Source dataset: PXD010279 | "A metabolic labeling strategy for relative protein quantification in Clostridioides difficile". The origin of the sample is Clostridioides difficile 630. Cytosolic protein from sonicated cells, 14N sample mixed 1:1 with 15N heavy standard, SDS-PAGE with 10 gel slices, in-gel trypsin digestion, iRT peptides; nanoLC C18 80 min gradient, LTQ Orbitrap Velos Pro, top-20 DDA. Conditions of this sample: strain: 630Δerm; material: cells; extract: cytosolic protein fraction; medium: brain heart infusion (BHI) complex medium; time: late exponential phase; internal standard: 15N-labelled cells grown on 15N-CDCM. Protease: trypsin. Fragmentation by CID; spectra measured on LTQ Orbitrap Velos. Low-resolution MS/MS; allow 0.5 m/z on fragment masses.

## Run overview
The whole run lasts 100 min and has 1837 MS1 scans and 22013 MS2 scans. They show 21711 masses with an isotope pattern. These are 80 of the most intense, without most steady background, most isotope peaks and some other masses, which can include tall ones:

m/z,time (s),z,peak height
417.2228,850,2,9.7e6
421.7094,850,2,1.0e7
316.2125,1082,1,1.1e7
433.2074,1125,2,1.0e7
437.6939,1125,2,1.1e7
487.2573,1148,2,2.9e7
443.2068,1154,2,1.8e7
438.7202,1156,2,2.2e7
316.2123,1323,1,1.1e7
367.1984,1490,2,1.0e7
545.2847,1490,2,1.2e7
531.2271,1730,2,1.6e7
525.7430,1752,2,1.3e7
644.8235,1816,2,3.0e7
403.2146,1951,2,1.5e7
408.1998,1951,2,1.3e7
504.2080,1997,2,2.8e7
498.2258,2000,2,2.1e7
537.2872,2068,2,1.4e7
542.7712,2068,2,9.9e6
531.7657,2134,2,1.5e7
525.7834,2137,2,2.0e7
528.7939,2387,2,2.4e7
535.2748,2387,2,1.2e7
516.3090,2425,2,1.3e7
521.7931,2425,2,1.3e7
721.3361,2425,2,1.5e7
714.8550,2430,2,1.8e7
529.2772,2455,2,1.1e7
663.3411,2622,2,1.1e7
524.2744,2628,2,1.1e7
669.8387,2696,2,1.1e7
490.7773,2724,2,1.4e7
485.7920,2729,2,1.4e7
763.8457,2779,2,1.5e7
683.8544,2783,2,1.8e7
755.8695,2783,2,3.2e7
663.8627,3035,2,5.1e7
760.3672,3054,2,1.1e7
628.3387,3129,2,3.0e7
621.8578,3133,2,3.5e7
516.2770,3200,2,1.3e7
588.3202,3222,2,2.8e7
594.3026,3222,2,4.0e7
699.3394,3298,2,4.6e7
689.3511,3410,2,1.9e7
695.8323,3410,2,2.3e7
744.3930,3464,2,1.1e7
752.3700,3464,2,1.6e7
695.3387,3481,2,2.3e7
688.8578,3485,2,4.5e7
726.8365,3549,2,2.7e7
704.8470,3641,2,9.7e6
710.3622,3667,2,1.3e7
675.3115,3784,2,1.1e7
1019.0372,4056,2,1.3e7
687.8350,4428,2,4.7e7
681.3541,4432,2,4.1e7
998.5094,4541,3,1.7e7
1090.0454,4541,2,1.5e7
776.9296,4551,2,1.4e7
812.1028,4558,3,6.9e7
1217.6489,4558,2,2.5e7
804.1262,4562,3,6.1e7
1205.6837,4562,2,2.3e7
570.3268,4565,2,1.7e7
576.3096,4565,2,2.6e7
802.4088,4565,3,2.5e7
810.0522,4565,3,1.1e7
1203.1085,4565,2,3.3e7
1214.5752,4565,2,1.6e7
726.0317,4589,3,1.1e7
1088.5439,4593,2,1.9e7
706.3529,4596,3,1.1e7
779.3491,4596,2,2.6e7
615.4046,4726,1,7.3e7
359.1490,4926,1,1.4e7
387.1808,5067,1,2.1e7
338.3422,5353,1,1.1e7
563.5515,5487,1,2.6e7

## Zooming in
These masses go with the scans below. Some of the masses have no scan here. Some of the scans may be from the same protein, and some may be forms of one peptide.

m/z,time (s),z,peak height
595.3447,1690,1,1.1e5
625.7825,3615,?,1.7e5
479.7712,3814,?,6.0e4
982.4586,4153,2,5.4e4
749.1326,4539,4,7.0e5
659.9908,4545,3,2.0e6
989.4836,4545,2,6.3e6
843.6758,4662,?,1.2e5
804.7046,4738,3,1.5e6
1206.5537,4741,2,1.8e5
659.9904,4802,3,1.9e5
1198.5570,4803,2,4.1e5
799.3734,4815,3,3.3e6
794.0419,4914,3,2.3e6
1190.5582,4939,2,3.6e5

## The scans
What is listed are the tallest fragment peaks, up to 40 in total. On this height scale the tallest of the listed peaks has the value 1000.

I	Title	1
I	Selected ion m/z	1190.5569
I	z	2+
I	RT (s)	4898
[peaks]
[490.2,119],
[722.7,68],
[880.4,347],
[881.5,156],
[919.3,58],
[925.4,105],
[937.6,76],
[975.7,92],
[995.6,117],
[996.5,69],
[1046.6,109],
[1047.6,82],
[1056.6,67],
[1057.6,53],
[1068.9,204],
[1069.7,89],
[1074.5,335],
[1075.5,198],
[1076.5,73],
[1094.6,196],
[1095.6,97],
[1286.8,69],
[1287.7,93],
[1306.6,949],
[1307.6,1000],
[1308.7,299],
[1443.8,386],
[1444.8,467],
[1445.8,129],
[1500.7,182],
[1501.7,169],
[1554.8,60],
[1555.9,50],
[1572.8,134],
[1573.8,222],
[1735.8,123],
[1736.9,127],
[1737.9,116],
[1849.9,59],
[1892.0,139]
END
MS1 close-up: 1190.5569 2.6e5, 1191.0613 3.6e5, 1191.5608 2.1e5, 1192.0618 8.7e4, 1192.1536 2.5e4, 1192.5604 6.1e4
Top candidate: IMWTLYEHPDVDFQDLAMR
Est. probability: 0.99
Not ruled out: none found
Source protein: Aldehyde-alcohol dehydrogenase (adhE_1, A0AB74Q8D4)
Ion assignments: 490.2 = y4 | 722.7 = y12++ | 880.4 = y7 | 881.5 = y7 13C | 925.4 = y15++ | 937.6 = b7 | 975.7 = y16++ | 995.6 = y8 | 996.5 = y8 13C | 1046.6 = a8 | 1056.6 = b8-H2O | 1057.6 = b8-H2O 13C | 1068.9 = y17++ | 1074.5 = b8 | 1075.5 = b8 13C | 1094.6 = y9 | 1095.6 = y9 13C | 1286.8 = b10 | 1306.6 = y11 | 1443.8 = y12 | 1500.7 = b12 | 1501.7 = b12 13C | 1554.8 = y13-H2O | 1555.9 = y13-H2O 13C | 1572.8 = y13 | 1735.8 = y14 | 1736.9 = y14 13C

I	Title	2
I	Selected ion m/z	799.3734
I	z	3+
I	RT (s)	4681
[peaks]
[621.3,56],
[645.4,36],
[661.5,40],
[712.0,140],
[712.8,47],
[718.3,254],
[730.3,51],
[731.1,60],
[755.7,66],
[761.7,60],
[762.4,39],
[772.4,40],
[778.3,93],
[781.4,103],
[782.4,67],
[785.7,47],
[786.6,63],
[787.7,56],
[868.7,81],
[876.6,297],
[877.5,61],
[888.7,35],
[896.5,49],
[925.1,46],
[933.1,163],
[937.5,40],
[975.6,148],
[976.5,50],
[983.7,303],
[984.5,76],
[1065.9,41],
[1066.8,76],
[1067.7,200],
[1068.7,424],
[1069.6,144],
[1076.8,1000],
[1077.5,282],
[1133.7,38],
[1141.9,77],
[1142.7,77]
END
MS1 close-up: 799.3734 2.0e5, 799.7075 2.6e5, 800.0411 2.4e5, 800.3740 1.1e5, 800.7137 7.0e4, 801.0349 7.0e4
Compared with scan 1, this peptide measures about 16.00 Da heavier. The peaks in common include that scan's b7. Shifted by that mass, divided by the ion's charge: scan 1's y7 to 896.5, y12++ to 730.3, y15++ to 933.1, y16++ to 983.7, y17++ to 1076.8.
Top candidate: IMWTLYEHPDVDFQDLAM(ox)R
Est. probability: 0.99
Not ruled out: none found
Source protein: Aldehyde-alcohol dehydrogenase (adhE_1, A0AB74Q8D4)
Ion assignments: 621.3 = y5 | 645.4 = b5 | 718.3 = y17+++ | 730.3 = y12++ | 876.6 = y14++ | 888.7 = b14++ | 896.5 = y7 | 933.1 = y15++ | 937.5 = b7 | 983.7 = y16++ | 1067.7 = y17-H2O++ | 1076.8 = y17++

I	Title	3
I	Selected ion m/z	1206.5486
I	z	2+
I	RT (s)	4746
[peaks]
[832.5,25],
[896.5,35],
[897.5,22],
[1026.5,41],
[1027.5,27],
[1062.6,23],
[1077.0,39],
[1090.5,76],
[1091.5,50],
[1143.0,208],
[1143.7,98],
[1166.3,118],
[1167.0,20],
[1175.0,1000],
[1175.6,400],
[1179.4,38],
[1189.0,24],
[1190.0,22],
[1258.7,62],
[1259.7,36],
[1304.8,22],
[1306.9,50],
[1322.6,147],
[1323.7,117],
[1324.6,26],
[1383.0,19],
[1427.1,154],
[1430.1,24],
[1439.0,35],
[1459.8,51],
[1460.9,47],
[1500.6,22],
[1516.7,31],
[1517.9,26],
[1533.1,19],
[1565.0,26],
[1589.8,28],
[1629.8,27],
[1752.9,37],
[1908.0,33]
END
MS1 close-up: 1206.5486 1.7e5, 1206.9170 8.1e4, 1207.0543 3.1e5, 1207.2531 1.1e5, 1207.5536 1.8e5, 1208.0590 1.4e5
Top candidate: IM(ox)WTLYEHPDVDFQDLAM(ox)R
Est. probability: 0.90
Not ruled out: none found
Source protein: Aldehyde-alcohol dehydrogenase (adhE_1, A0AB74Q8D4)
Ion assignments: 896.5 = y7 | 897.5 = y7 13C | 1062.6 = a8 | 1090.5 = b8 | 1091.5 = b8 13C | 1304.8 = y11-H2O | 1322.6 = y11 | 1323.7 = y11 13C | 1459.8 = y12 | 1460.9 = y12 13C | 1516.7 = b12 | 1517.9 = b12 13C

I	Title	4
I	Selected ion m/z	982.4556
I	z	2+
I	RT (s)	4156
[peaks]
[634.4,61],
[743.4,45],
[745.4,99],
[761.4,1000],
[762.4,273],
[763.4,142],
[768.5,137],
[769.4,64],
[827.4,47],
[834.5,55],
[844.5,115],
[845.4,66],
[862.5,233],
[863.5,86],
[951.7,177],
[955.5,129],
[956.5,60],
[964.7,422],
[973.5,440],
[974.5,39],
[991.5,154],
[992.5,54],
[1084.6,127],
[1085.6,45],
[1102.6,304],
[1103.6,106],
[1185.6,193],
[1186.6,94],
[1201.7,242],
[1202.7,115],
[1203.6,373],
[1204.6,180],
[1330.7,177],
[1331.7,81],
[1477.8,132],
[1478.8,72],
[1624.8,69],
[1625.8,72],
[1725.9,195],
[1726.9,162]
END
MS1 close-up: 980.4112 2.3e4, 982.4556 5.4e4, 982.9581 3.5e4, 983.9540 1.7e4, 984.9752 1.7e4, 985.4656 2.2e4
Top candidate: HTTFFEVEPDPTLECAK
Est. probability: 0.99
Not ruled out: none found
Source protein: Aldehyde-alcohol dehydrogenase (adhE_1, A0AB74Q8D4)
Ion assignments: 634.4 = b5 | 743.4 = y7-H2O | 745.4 = b6-H2O | 761.4 = y7 | 762.4 = y7 13C | 763.4 = b6 | 834.5 = a7 | 844.5 = b7-H2O | 862.5 = b7 | 955.5 = y9-H2O | 991.5 = b8 | 992.5 = b8 13C | 1084.6 = y10-H2O | 1102.6 = y10 | 1103.6 = y10 13C | 1185.6 = b10-H2O | 1186.6 = b10-H2O 13C | 1201.7 = y11 | 1202.7 = y11 13C | 1203.6 = b10 | 1204.6 = b10 13C | 1330.7 = y12 | 1331.7 = y12 13C | 1477.8 = y13 | 1478.8 = y13 13C | 1624.8 = y14 | 1725.9 = y15 | 1726.9 = y15 13C

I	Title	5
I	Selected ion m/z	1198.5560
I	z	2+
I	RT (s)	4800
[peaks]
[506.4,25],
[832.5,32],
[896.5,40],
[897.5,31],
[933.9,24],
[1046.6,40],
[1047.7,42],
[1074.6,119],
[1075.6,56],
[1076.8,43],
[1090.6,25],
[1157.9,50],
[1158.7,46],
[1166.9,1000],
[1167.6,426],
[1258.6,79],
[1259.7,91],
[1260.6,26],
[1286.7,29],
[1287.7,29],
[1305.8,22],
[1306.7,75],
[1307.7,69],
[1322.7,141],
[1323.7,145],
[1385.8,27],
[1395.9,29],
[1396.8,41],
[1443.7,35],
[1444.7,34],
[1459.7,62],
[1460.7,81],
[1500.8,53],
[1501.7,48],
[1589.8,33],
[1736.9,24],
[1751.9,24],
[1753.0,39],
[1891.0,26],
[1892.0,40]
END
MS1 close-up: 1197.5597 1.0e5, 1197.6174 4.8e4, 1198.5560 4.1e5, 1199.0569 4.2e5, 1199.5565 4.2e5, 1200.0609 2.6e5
Against scan 3, this peptide measures about 15.99 Da lighter. The peaks in common include scan 3's y7, y11 and y12. Shifted by that mass: that scan's b8 to 1074.6, b12 to 1500.8.
Top candidate: IMWTLYEHPDVDFQDLAM(ox)R
Est. probability: 0.90
Not ruled out: none found
Source protein: Aldehyde-alcohol dehydrogenase (adhE_1, A0AB74Q8D4)
Ion assignments: 506.4 = y4 | 896.5 = y7 | 1046.6 = a8 | 1074.6 = b8 | 1075.6 = b8 13C | 1258.6 = a10 | 1286.7 = b10 | 1305.8 = y11-NH3 | 1322.7 = y11 | 1323.7 = y11 13C | 1385.8 = b11 | 1459.7 = y12 | 1500.8 = b12 | 1501.7 = b12 13C | 1751.9 = y14 | 1891.0 = b15

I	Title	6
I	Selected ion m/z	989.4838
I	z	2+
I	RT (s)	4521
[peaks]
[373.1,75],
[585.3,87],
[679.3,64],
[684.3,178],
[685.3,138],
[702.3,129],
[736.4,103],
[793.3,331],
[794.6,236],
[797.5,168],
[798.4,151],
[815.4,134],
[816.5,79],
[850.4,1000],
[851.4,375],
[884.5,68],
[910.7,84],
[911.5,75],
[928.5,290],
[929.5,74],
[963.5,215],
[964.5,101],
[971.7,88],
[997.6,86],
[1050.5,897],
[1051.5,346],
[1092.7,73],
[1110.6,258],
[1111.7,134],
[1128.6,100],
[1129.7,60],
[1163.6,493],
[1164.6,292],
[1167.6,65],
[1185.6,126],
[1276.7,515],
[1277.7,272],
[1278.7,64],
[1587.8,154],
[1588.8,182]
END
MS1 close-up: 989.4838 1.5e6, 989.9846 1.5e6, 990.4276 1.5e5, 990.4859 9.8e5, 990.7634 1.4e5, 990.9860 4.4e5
Top candidate: EFNPDVIISIGGGSAMDAGK
Est. probability: 0.99
Not ruled out: none found
Source protein: Aldehyde-alcohol dehydrogenase (adhE_1, A0AB74Q8D4)
Ion assignments: 585.3 = b5-H2O | 679.3 = y7 | 684.3 = b6-H2O | 702.3 = b6 | 736.4 = y8 | 793.3 = y9 | 797.5 = b7-H2O | 815.4 = b7 | 816.5 = b7 13C | 850.4 = y10 | 851.4 = y10 13C | 928.5 = b8 | 929.5 = b8 13C | 963.5 = y11 | 964.5 = y11 13C | 997.6 = b9-H2O | 1050.5 = y12 | 1051.5 = y12 13C | 1110.6 = b10-H2O | 1111.7 = b10-H2O 13C | 1128.6 = b10 | 1129.7 = b10 13C | 1163.6 = y13 | 1164.6 = y13 13C | 1167.6 = b11-H2O | 1185.6 = b11 | 1276.7 = y14 | 1277.7 = y14 13C | 1587.8 = y17 | 1588.8 = b16

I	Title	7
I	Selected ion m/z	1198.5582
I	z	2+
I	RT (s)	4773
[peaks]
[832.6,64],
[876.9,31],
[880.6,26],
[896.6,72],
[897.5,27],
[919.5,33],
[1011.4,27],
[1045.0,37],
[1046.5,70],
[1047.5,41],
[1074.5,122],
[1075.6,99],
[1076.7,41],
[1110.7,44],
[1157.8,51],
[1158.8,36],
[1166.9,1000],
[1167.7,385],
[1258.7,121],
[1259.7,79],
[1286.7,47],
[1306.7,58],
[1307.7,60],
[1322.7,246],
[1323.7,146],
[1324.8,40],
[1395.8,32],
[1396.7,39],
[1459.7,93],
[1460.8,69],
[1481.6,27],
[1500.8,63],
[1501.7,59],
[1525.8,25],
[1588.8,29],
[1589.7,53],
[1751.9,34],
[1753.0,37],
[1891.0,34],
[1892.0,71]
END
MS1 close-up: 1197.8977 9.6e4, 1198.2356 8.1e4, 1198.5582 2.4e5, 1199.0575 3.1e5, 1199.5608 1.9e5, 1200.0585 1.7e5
The same precursor as scan 5 and at about the same time. The peaks in common include scan 5's b8, b10, b12, b15, y7, y11, y12 and y14.
Top candidate: IMWTLYEHPDVDFQDLAM(ox)R
Est. probability: 0.99
Not ruled out: none found
Source protein: Aldehyde-alcohol dehydrogenase (adhE_1, A0AB74Q8D4)
Ion assignments: 896.6 = y7 | 897.5 = y7 13C | 919.5 = b7-H2O | 1011.4 = y8 | 1046.5 = a8 | 1074.5 = b8 | 1075.6 = b8 13C | 1110.7 = y9 | 1258.7 = a10 | 1286.7 = b10 | 1322.7 = y11 | 1323.7 = y11 13C | 1459.7 = y12 | 1460.8 = y12 13C | 1500.8 = b12 | 1501.7 = b12 13C | 1588.8 = y13 | 1751.9 = y14 | 1753.0 = y14 13C | 1891.0 = b15

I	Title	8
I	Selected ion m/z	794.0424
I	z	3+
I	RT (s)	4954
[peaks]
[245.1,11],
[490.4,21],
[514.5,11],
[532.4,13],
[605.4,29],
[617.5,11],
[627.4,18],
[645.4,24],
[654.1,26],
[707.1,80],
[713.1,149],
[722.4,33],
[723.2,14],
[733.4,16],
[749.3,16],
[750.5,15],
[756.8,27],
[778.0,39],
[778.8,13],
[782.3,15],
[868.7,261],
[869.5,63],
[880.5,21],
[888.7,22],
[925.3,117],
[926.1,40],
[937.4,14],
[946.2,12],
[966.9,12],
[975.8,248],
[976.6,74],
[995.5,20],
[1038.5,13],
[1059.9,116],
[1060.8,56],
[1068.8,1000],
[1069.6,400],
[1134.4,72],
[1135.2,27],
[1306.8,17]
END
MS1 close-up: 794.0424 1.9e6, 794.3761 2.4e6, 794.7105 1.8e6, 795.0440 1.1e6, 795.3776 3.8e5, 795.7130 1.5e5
Same neutral mass as scan 1, at another charge. The peaks in common include scan 1's y4, y7, y8, y11, y12++, y15++, y16++ and y17++.
Top candidate: IMWTLYEHPDVDFQDLAMR
Est. probability: 0.99
Not ruled out: none found
Source protein: Aldehyde-alcohol dehydrogenase (adhE_1, A0AB74Q8D4)
Ion assignments: 490.4 = y4 | 645.4 = b5 | 654.1 = y11++ | 713.1 = y17+++ | 722.4 = y12++ | 733.4 = y6 | 778.0 = y13-H2O++ | 868.7 = y14++ | 880.5 = y7 | 888.7 = b14++ | 925.3 = y15++ | 975.8 = y16++ | 995.5 = y8 | 1059.9 = y17-H2O++ or y17-NH3++ | 1068.8 = y17++ | 1306.8 = y11

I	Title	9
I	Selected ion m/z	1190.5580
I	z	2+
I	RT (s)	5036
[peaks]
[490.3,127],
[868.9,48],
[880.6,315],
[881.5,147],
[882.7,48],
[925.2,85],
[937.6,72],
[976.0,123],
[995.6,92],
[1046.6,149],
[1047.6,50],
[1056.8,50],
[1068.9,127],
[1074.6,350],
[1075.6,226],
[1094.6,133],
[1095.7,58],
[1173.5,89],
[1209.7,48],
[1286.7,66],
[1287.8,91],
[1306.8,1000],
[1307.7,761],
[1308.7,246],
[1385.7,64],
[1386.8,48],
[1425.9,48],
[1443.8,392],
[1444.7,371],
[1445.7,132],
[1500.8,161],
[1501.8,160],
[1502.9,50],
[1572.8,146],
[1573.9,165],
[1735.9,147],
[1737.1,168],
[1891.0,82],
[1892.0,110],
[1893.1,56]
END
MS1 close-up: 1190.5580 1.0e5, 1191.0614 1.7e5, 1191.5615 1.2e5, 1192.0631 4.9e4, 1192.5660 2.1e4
Same precursor as scan 1, but 2 min later. Shared peaks include scan 1's y8, y9, y11, y12, y13, y14, y15++ and y17++.
Top candidate: IMWTLYEHPDVDFQDLAMR
Est. probability: 0.99
Not ruled out: none found
Source protein: Aldehyde-alcohol dehydrogenase (adhE_1, A0AB74Q8D4)
Ion assignments: 490.3 = y4 | 880.6 = y7 | 881.5 = y7 13C | 925.2 = y15++ | 937.6 = b7 | 995.6 = y8 | 1046.6 = a8 | 1056.8 = b8-H2O | 1068.9 = y17++ | 1074.6 = b8 | 1075.6 = b8 13C | 1094.6 = y9 | 1095.7 = y9 13C | 1209.7 = y10 | 1286.7 = b10 | 1306.8 = y11 | 1307.7 = y11 13C | 1385.7 = b11 | 1386.8 = b11 13C | 1425.9 = y12-H2O | 1443.8 = y12 | 1444.7 = y12 13C | 1500.8 = b12 | 1501.8 = b12 13C | 1572.8 = y13 | 1573.9 = y13 13C | 1735.9 = y14 | 1891.0 = b15 | 1892.0 = b15 13C

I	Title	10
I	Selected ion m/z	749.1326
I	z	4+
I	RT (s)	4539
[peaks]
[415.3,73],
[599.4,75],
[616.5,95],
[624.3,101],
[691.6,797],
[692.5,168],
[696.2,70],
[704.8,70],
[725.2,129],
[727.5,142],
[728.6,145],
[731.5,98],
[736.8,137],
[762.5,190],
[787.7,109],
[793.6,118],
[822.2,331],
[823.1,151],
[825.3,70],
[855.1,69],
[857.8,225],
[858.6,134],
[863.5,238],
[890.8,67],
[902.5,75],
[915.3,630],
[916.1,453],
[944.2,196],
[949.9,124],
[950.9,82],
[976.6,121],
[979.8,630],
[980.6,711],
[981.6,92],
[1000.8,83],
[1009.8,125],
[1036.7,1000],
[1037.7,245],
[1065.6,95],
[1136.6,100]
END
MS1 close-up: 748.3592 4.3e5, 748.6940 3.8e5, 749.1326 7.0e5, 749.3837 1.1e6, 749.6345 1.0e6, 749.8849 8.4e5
Top candidate: ANFVAIPTSAGTGSEVTPFAVITDQDTGVK
Est. probability: 0.60
Not ruled out: none found
Source protein: Aldehyde-alcohol dehydrogenase (adhE_1, A0AB74Q8D4), if the peptide is right
Ion assignments: 415.3 = b4-NH3 | 599.4 = b6-NH3 | 616.5 = b6 | 696.2 = y13++ | 762.5 = y7 | 793.6 = b17-H2O++ | 863.5 = y8 | 976.6 = y9 | 1000.8 = b21-H2O++ | 1009.8 = b21++

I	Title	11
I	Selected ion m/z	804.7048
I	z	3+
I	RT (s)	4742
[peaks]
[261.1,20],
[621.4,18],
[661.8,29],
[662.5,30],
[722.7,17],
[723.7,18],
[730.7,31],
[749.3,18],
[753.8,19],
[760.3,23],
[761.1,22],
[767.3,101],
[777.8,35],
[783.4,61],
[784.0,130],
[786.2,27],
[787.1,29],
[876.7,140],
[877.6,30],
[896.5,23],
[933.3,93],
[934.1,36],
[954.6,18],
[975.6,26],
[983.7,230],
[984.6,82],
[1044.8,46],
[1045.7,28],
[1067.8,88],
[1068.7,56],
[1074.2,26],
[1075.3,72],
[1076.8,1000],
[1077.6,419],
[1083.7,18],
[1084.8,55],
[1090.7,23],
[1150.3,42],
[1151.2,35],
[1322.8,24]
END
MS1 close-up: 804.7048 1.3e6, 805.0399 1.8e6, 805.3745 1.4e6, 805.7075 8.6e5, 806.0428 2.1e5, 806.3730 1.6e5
Against scan 2, the neutral mass is about 15.99 Da heavier. Shared peaks include that scan's y12++, y14++, y15++, y16++ and y17++.
Top candidate: IM(ox)WTLYEHPDVDFQDLAM(ox)R
Est. probability: 0.99
Not ruled out: none found
Source protein: Aldehyde-alcohol dehydrogenase (adhE_1, A0AB74Q8D4)
Ion assignments: 261.1 = b2 | 661.8 = y11++ | 730.7 = y12++ | 749.3 = y6 | 767.3 = y18+++ | 876.7 = y14++ | 933.3 = y15++ | 983.7 = y16++ | 1067.8 = y17-H2O++ or y17-NH3++ | 1076.8 = y17++ | 1090.7 = b8 | 1150.3 = y18++ | 1322.8 = y11

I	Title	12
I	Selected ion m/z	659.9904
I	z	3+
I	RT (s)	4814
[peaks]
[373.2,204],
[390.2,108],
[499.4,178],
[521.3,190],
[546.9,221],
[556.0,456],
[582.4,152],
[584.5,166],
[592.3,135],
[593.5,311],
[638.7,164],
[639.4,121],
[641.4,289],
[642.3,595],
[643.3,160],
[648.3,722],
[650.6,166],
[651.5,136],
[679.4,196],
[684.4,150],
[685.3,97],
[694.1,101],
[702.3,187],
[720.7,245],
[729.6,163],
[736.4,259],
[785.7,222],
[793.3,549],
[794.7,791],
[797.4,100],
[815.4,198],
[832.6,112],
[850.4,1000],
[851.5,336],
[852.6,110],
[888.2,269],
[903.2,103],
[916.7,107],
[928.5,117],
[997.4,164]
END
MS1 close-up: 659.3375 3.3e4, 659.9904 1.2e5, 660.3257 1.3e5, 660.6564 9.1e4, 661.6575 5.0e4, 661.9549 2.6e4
Same neutral mass as scan 6, in a different charge state, but 5 min later. The peaks in common include that scan's b6, b7, b8, y7, y8, y9 and y10.
Top candidate: EFNPDVIISIGGGSAMDAGK
Est. probability: 0.99
Not ruled out: none found
Source protein: Aldehyde-alcohol dehydrogenase (adhE_1, A0AB74Q8D4)
Ion assignments: 373.2 = b3-H2O or y4-NH3 | 390.2 = y4 | 521.3 = y5 | 556.0 = b10-H2O++ | 582.4 = y13++ | 584.5 = b11-H2O++ | 592.3 = y6 | 593.5 = b11++ | 638.7 = y14++ | 641.4 = b13-H2O++ | 650.6 = b13++ | 679.4 = y7 | 694.1 = b14++ | 702.3 = b6 | 729.6 = b15++ | 736.4 = y8 | 793.3 = y9 | 794.7 = y17++ | 797.4 = b7-H2O | 815.4 = b7 | 850.4 = y10 | 888.2 = b18++ | 928.5 = b8

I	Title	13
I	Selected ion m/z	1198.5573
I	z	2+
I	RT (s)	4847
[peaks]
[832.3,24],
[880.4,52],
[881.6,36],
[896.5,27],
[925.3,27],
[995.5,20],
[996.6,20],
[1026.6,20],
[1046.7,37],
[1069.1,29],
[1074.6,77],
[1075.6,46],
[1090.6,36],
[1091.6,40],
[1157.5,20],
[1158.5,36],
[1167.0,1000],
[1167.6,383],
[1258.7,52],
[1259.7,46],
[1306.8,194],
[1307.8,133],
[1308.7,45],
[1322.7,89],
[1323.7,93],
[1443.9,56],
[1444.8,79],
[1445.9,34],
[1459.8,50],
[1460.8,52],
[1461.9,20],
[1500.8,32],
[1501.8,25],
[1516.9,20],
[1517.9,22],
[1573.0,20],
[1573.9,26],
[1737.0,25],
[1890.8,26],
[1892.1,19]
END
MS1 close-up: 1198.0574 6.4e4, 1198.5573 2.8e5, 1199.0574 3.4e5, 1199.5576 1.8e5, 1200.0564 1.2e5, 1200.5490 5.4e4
Relative to scan 3, the neutral mass is about 15.98 Da lighter. Recurring here: that scan's b8 and b12. Moved by the same mass: scan 3's y7 to 880.4, y11 to 1306.8, y12 to 1443.9.
Top candidate: IM(ox)WTLYEHPDVDFQDLAMR
Est. probability: 0.85
Not ruled out: none found
Source protein: Aldehyde-alcohol dehydrogenase (adhE_1, A0AB74Q8D4)
Ion assignments: 880.4 = y7 | 881.6 = y7 13C | 995.5 = y8 | 1090.6 = b8 | 1306.8 = y11 | 1307.8 = y11 13C | 1443.9 = y12 | 1516.9 = b12 | 1517.9 = b12 13C

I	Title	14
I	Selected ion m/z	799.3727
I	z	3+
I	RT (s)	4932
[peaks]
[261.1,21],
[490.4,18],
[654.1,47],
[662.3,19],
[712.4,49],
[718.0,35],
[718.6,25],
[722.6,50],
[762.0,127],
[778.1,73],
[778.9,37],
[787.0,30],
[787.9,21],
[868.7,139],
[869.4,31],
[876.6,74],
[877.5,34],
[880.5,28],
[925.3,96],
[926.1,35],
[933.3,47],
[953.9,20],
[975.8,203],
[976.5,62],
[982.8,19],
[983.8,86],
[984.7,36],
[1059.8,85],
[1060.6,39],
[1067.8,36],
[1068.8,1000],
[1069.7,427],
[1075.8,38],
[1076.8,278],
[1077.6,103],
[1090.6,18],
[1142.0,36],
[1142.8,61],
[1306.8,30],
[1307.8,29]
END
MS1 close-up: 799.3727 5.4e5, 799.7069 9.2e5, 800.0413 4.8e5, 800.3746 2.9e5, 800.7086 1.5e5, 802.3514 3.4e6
The same neutral mass as scan 13, at another charge. Shared peaks include scan 13's b8, y7 and y11.
Top candidate: IM(ox)WTLYEHPDVDFQDLAMR
Est. probability: 0.99
Not ruled out: none found
Source protein: Aldehyde-alcohol dehydrogenase (adhE_1, A0AB74Q8D4)
Ion assignments: 261.1 = b2 | 490.4 = y4 | 654.1 = y11++ | 722.6 = y12++ | 762.0 = y18+++ | 787.0 = y13++ | 868.7 = y14++ | 880.5 = y7 | 925.3 = y15++ | 975.8 = y16++ | 1059.8 = y17-H2O++ or y17-NH3++ | 1068.8 = y17++ | 1090.6 = b8 | 1142.0 = y18++ | 1306.8 = y11 | 1307.8 = y11 13C

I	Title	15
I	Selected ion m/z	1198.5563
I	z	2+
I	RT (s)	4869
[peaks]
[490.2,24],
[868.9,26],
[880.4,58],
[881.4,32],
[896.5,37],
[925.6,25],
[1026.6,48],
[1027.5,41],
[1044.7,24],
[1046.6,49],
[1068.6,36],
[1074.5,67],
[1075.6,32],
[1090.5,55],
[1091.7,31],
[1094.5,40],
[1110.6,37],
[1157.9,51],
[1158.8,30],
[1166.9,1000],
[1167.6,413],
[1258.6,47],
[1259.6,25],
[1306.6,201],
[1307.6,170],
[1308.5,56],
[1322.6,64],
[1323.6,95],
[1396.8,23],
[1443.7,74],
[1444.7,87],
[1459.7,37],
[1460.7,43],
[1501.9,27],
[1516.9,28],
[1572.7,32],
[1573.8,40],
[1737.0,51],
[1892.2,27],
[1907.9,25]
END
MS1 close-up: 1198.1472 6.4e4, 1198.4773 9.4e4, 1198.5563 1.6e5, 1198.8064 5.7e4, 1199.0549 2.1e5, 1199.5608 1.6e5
The same neutral mass as scan 14, in a different charge state. Recurring here: scan 14's b8, y4, y7, y11 and y17++.
Top candidate: IM(ox)WTLYEHPDVDFQDLAMR
Est. probability: 0.90
Not ruled out: none found
Source protein: Aldehyde-alcohol dehydrogenase (adhE_1, A0AB74Q8D4)
Ion assignments: 490.2 = y4 | 880.4 = y7 | 881.4 = y7 13C | 896.5 = b14++ | 1068.6 = y17++ | 1090.5 = b8 | 1091.7 = b8 13C | 1094.5 = y9 | 1306.6 = y11 | 1307.6 = y11 13C | 1443.7 = y12 | 1516.9 = b12 | 1572.7 = y13

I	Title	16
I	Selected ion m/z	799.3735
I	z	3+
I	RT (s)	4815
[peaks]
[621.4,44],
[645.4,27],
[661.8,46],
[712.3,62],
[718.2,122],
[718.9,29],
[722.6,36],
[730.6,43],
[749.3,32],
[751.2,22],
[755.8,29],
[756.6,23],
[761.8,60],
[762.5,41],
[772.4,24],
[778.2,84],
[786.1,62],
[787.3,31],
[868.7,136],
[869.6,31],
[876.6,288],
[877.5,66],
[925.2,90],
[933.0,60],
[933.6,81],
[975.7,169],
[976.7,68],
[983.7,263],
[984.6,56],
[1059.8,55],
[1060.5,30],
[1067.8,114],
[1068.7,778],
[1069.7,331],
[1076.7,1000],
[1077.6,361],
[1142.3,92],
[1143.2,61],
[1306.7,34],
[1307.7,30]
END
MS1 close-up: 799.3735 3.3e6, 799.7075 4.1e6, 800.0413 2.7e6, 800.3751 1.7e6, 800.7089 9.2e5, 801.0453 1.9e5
Same precursor as scan 2, but 2 min later. Recurring here: scan 2's b5, y5, y12++, y14++, y15++, y16++, y17++ and y17+++.
Top candidate: IMWTLYEHPDVDFQDLAM(ox)R
Est. probability: 0.99
Not ruled out: none found
Source protein: Aldehyde-alcohol dehydrogenase (adhE_1, A0AB74Q8D4)
Ion assignments: 621.4 = y5 | 645.4 = b5 | 661.8 = y11++ | 718.2 = y17+++ | 730.6 = y12++ | 749.3 = y6 | 876.6 = y14++ | 933.0 = y15++ | 983.7 = y16++ | 1067.8 = y17-H2O++ | 1076.7 = y17++ | 1142.3 = y18++

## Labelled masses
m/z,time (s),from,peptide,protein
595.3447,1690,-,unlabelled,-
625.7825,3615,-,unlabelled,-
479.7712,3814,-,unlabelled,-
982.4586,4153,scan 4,HTTFFEVEPDPTLECAK,Aldehyde-alcohol dehydrogenase (A0AB74Q8D4)
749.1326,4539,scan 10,ANFVAIPTSAGTGSEVTPFAVITDQDTGVK (uncertain),"Aldehyde-alcohol dehydrogenase (A0AB74Q8D4), if the peptide is right"
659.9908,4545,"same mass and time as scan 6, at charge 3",EFNPDVIISIGGGSAMDAGK,Aldehyde-alcohol dehydrogenase (A0AB74Q8D4)
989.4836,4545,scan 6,EFNPDVIISIGGGSAMDAGK,Aldehyde-alcohol dehydrogenase (A0AB74Q8D4)
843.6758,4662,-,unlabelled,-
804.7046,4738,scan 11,IM(ox)WTLYEHPDVDFQDLAM(ox)R,Aldehyde-alcohol dehydrogenase (A0AB74Q8D4)
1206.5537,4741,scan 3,IM(ox)WTLYEHPDVDFQDLAM(ox)R,Aldehyde-alcohol dehydrogenase (A0AB74Q8D4)
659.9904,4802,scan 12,EFNPDVIISIGGGSAMDAGK,Aldehyde-alcohol dehydrogenase (A0AB74Q8D4)
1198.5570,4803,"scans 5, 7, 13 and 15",IMWTLYEHPDVDFQDLAM(ox)R,Aldehyde-alcohol dehydrogenase (A0AB74Q8D4)
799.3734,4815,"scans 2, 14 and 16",IMWTLYEHPDVDFQDLAM(ox)R,Aldehyde-alcohol dehydrogenase (A0AB74Q8D4)
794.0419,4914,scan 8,IMWTLYEHPDVDFQDLAMR,Aldehyde-alcohol dehydrogenase (A0AB74Q8D4)
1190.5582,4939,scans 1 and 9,IMWTLYEHPDVDFQDLAMR,Aldehyde-alcohol dehydrogenase (A0AB74Q8D4)

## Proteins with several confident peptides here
- Scans 1, 2, 3, 4, 5, 6, 7, 8, 9, 11, 12, 13, 14, 15 and 16: 3 peptides of Aldehyde-alcohol dehydrogenase (adhE_1, A0AB74Q8D4). These scans cover residues 531-547 and 555-593 of its 884 residues. Scan 10 may belong here too.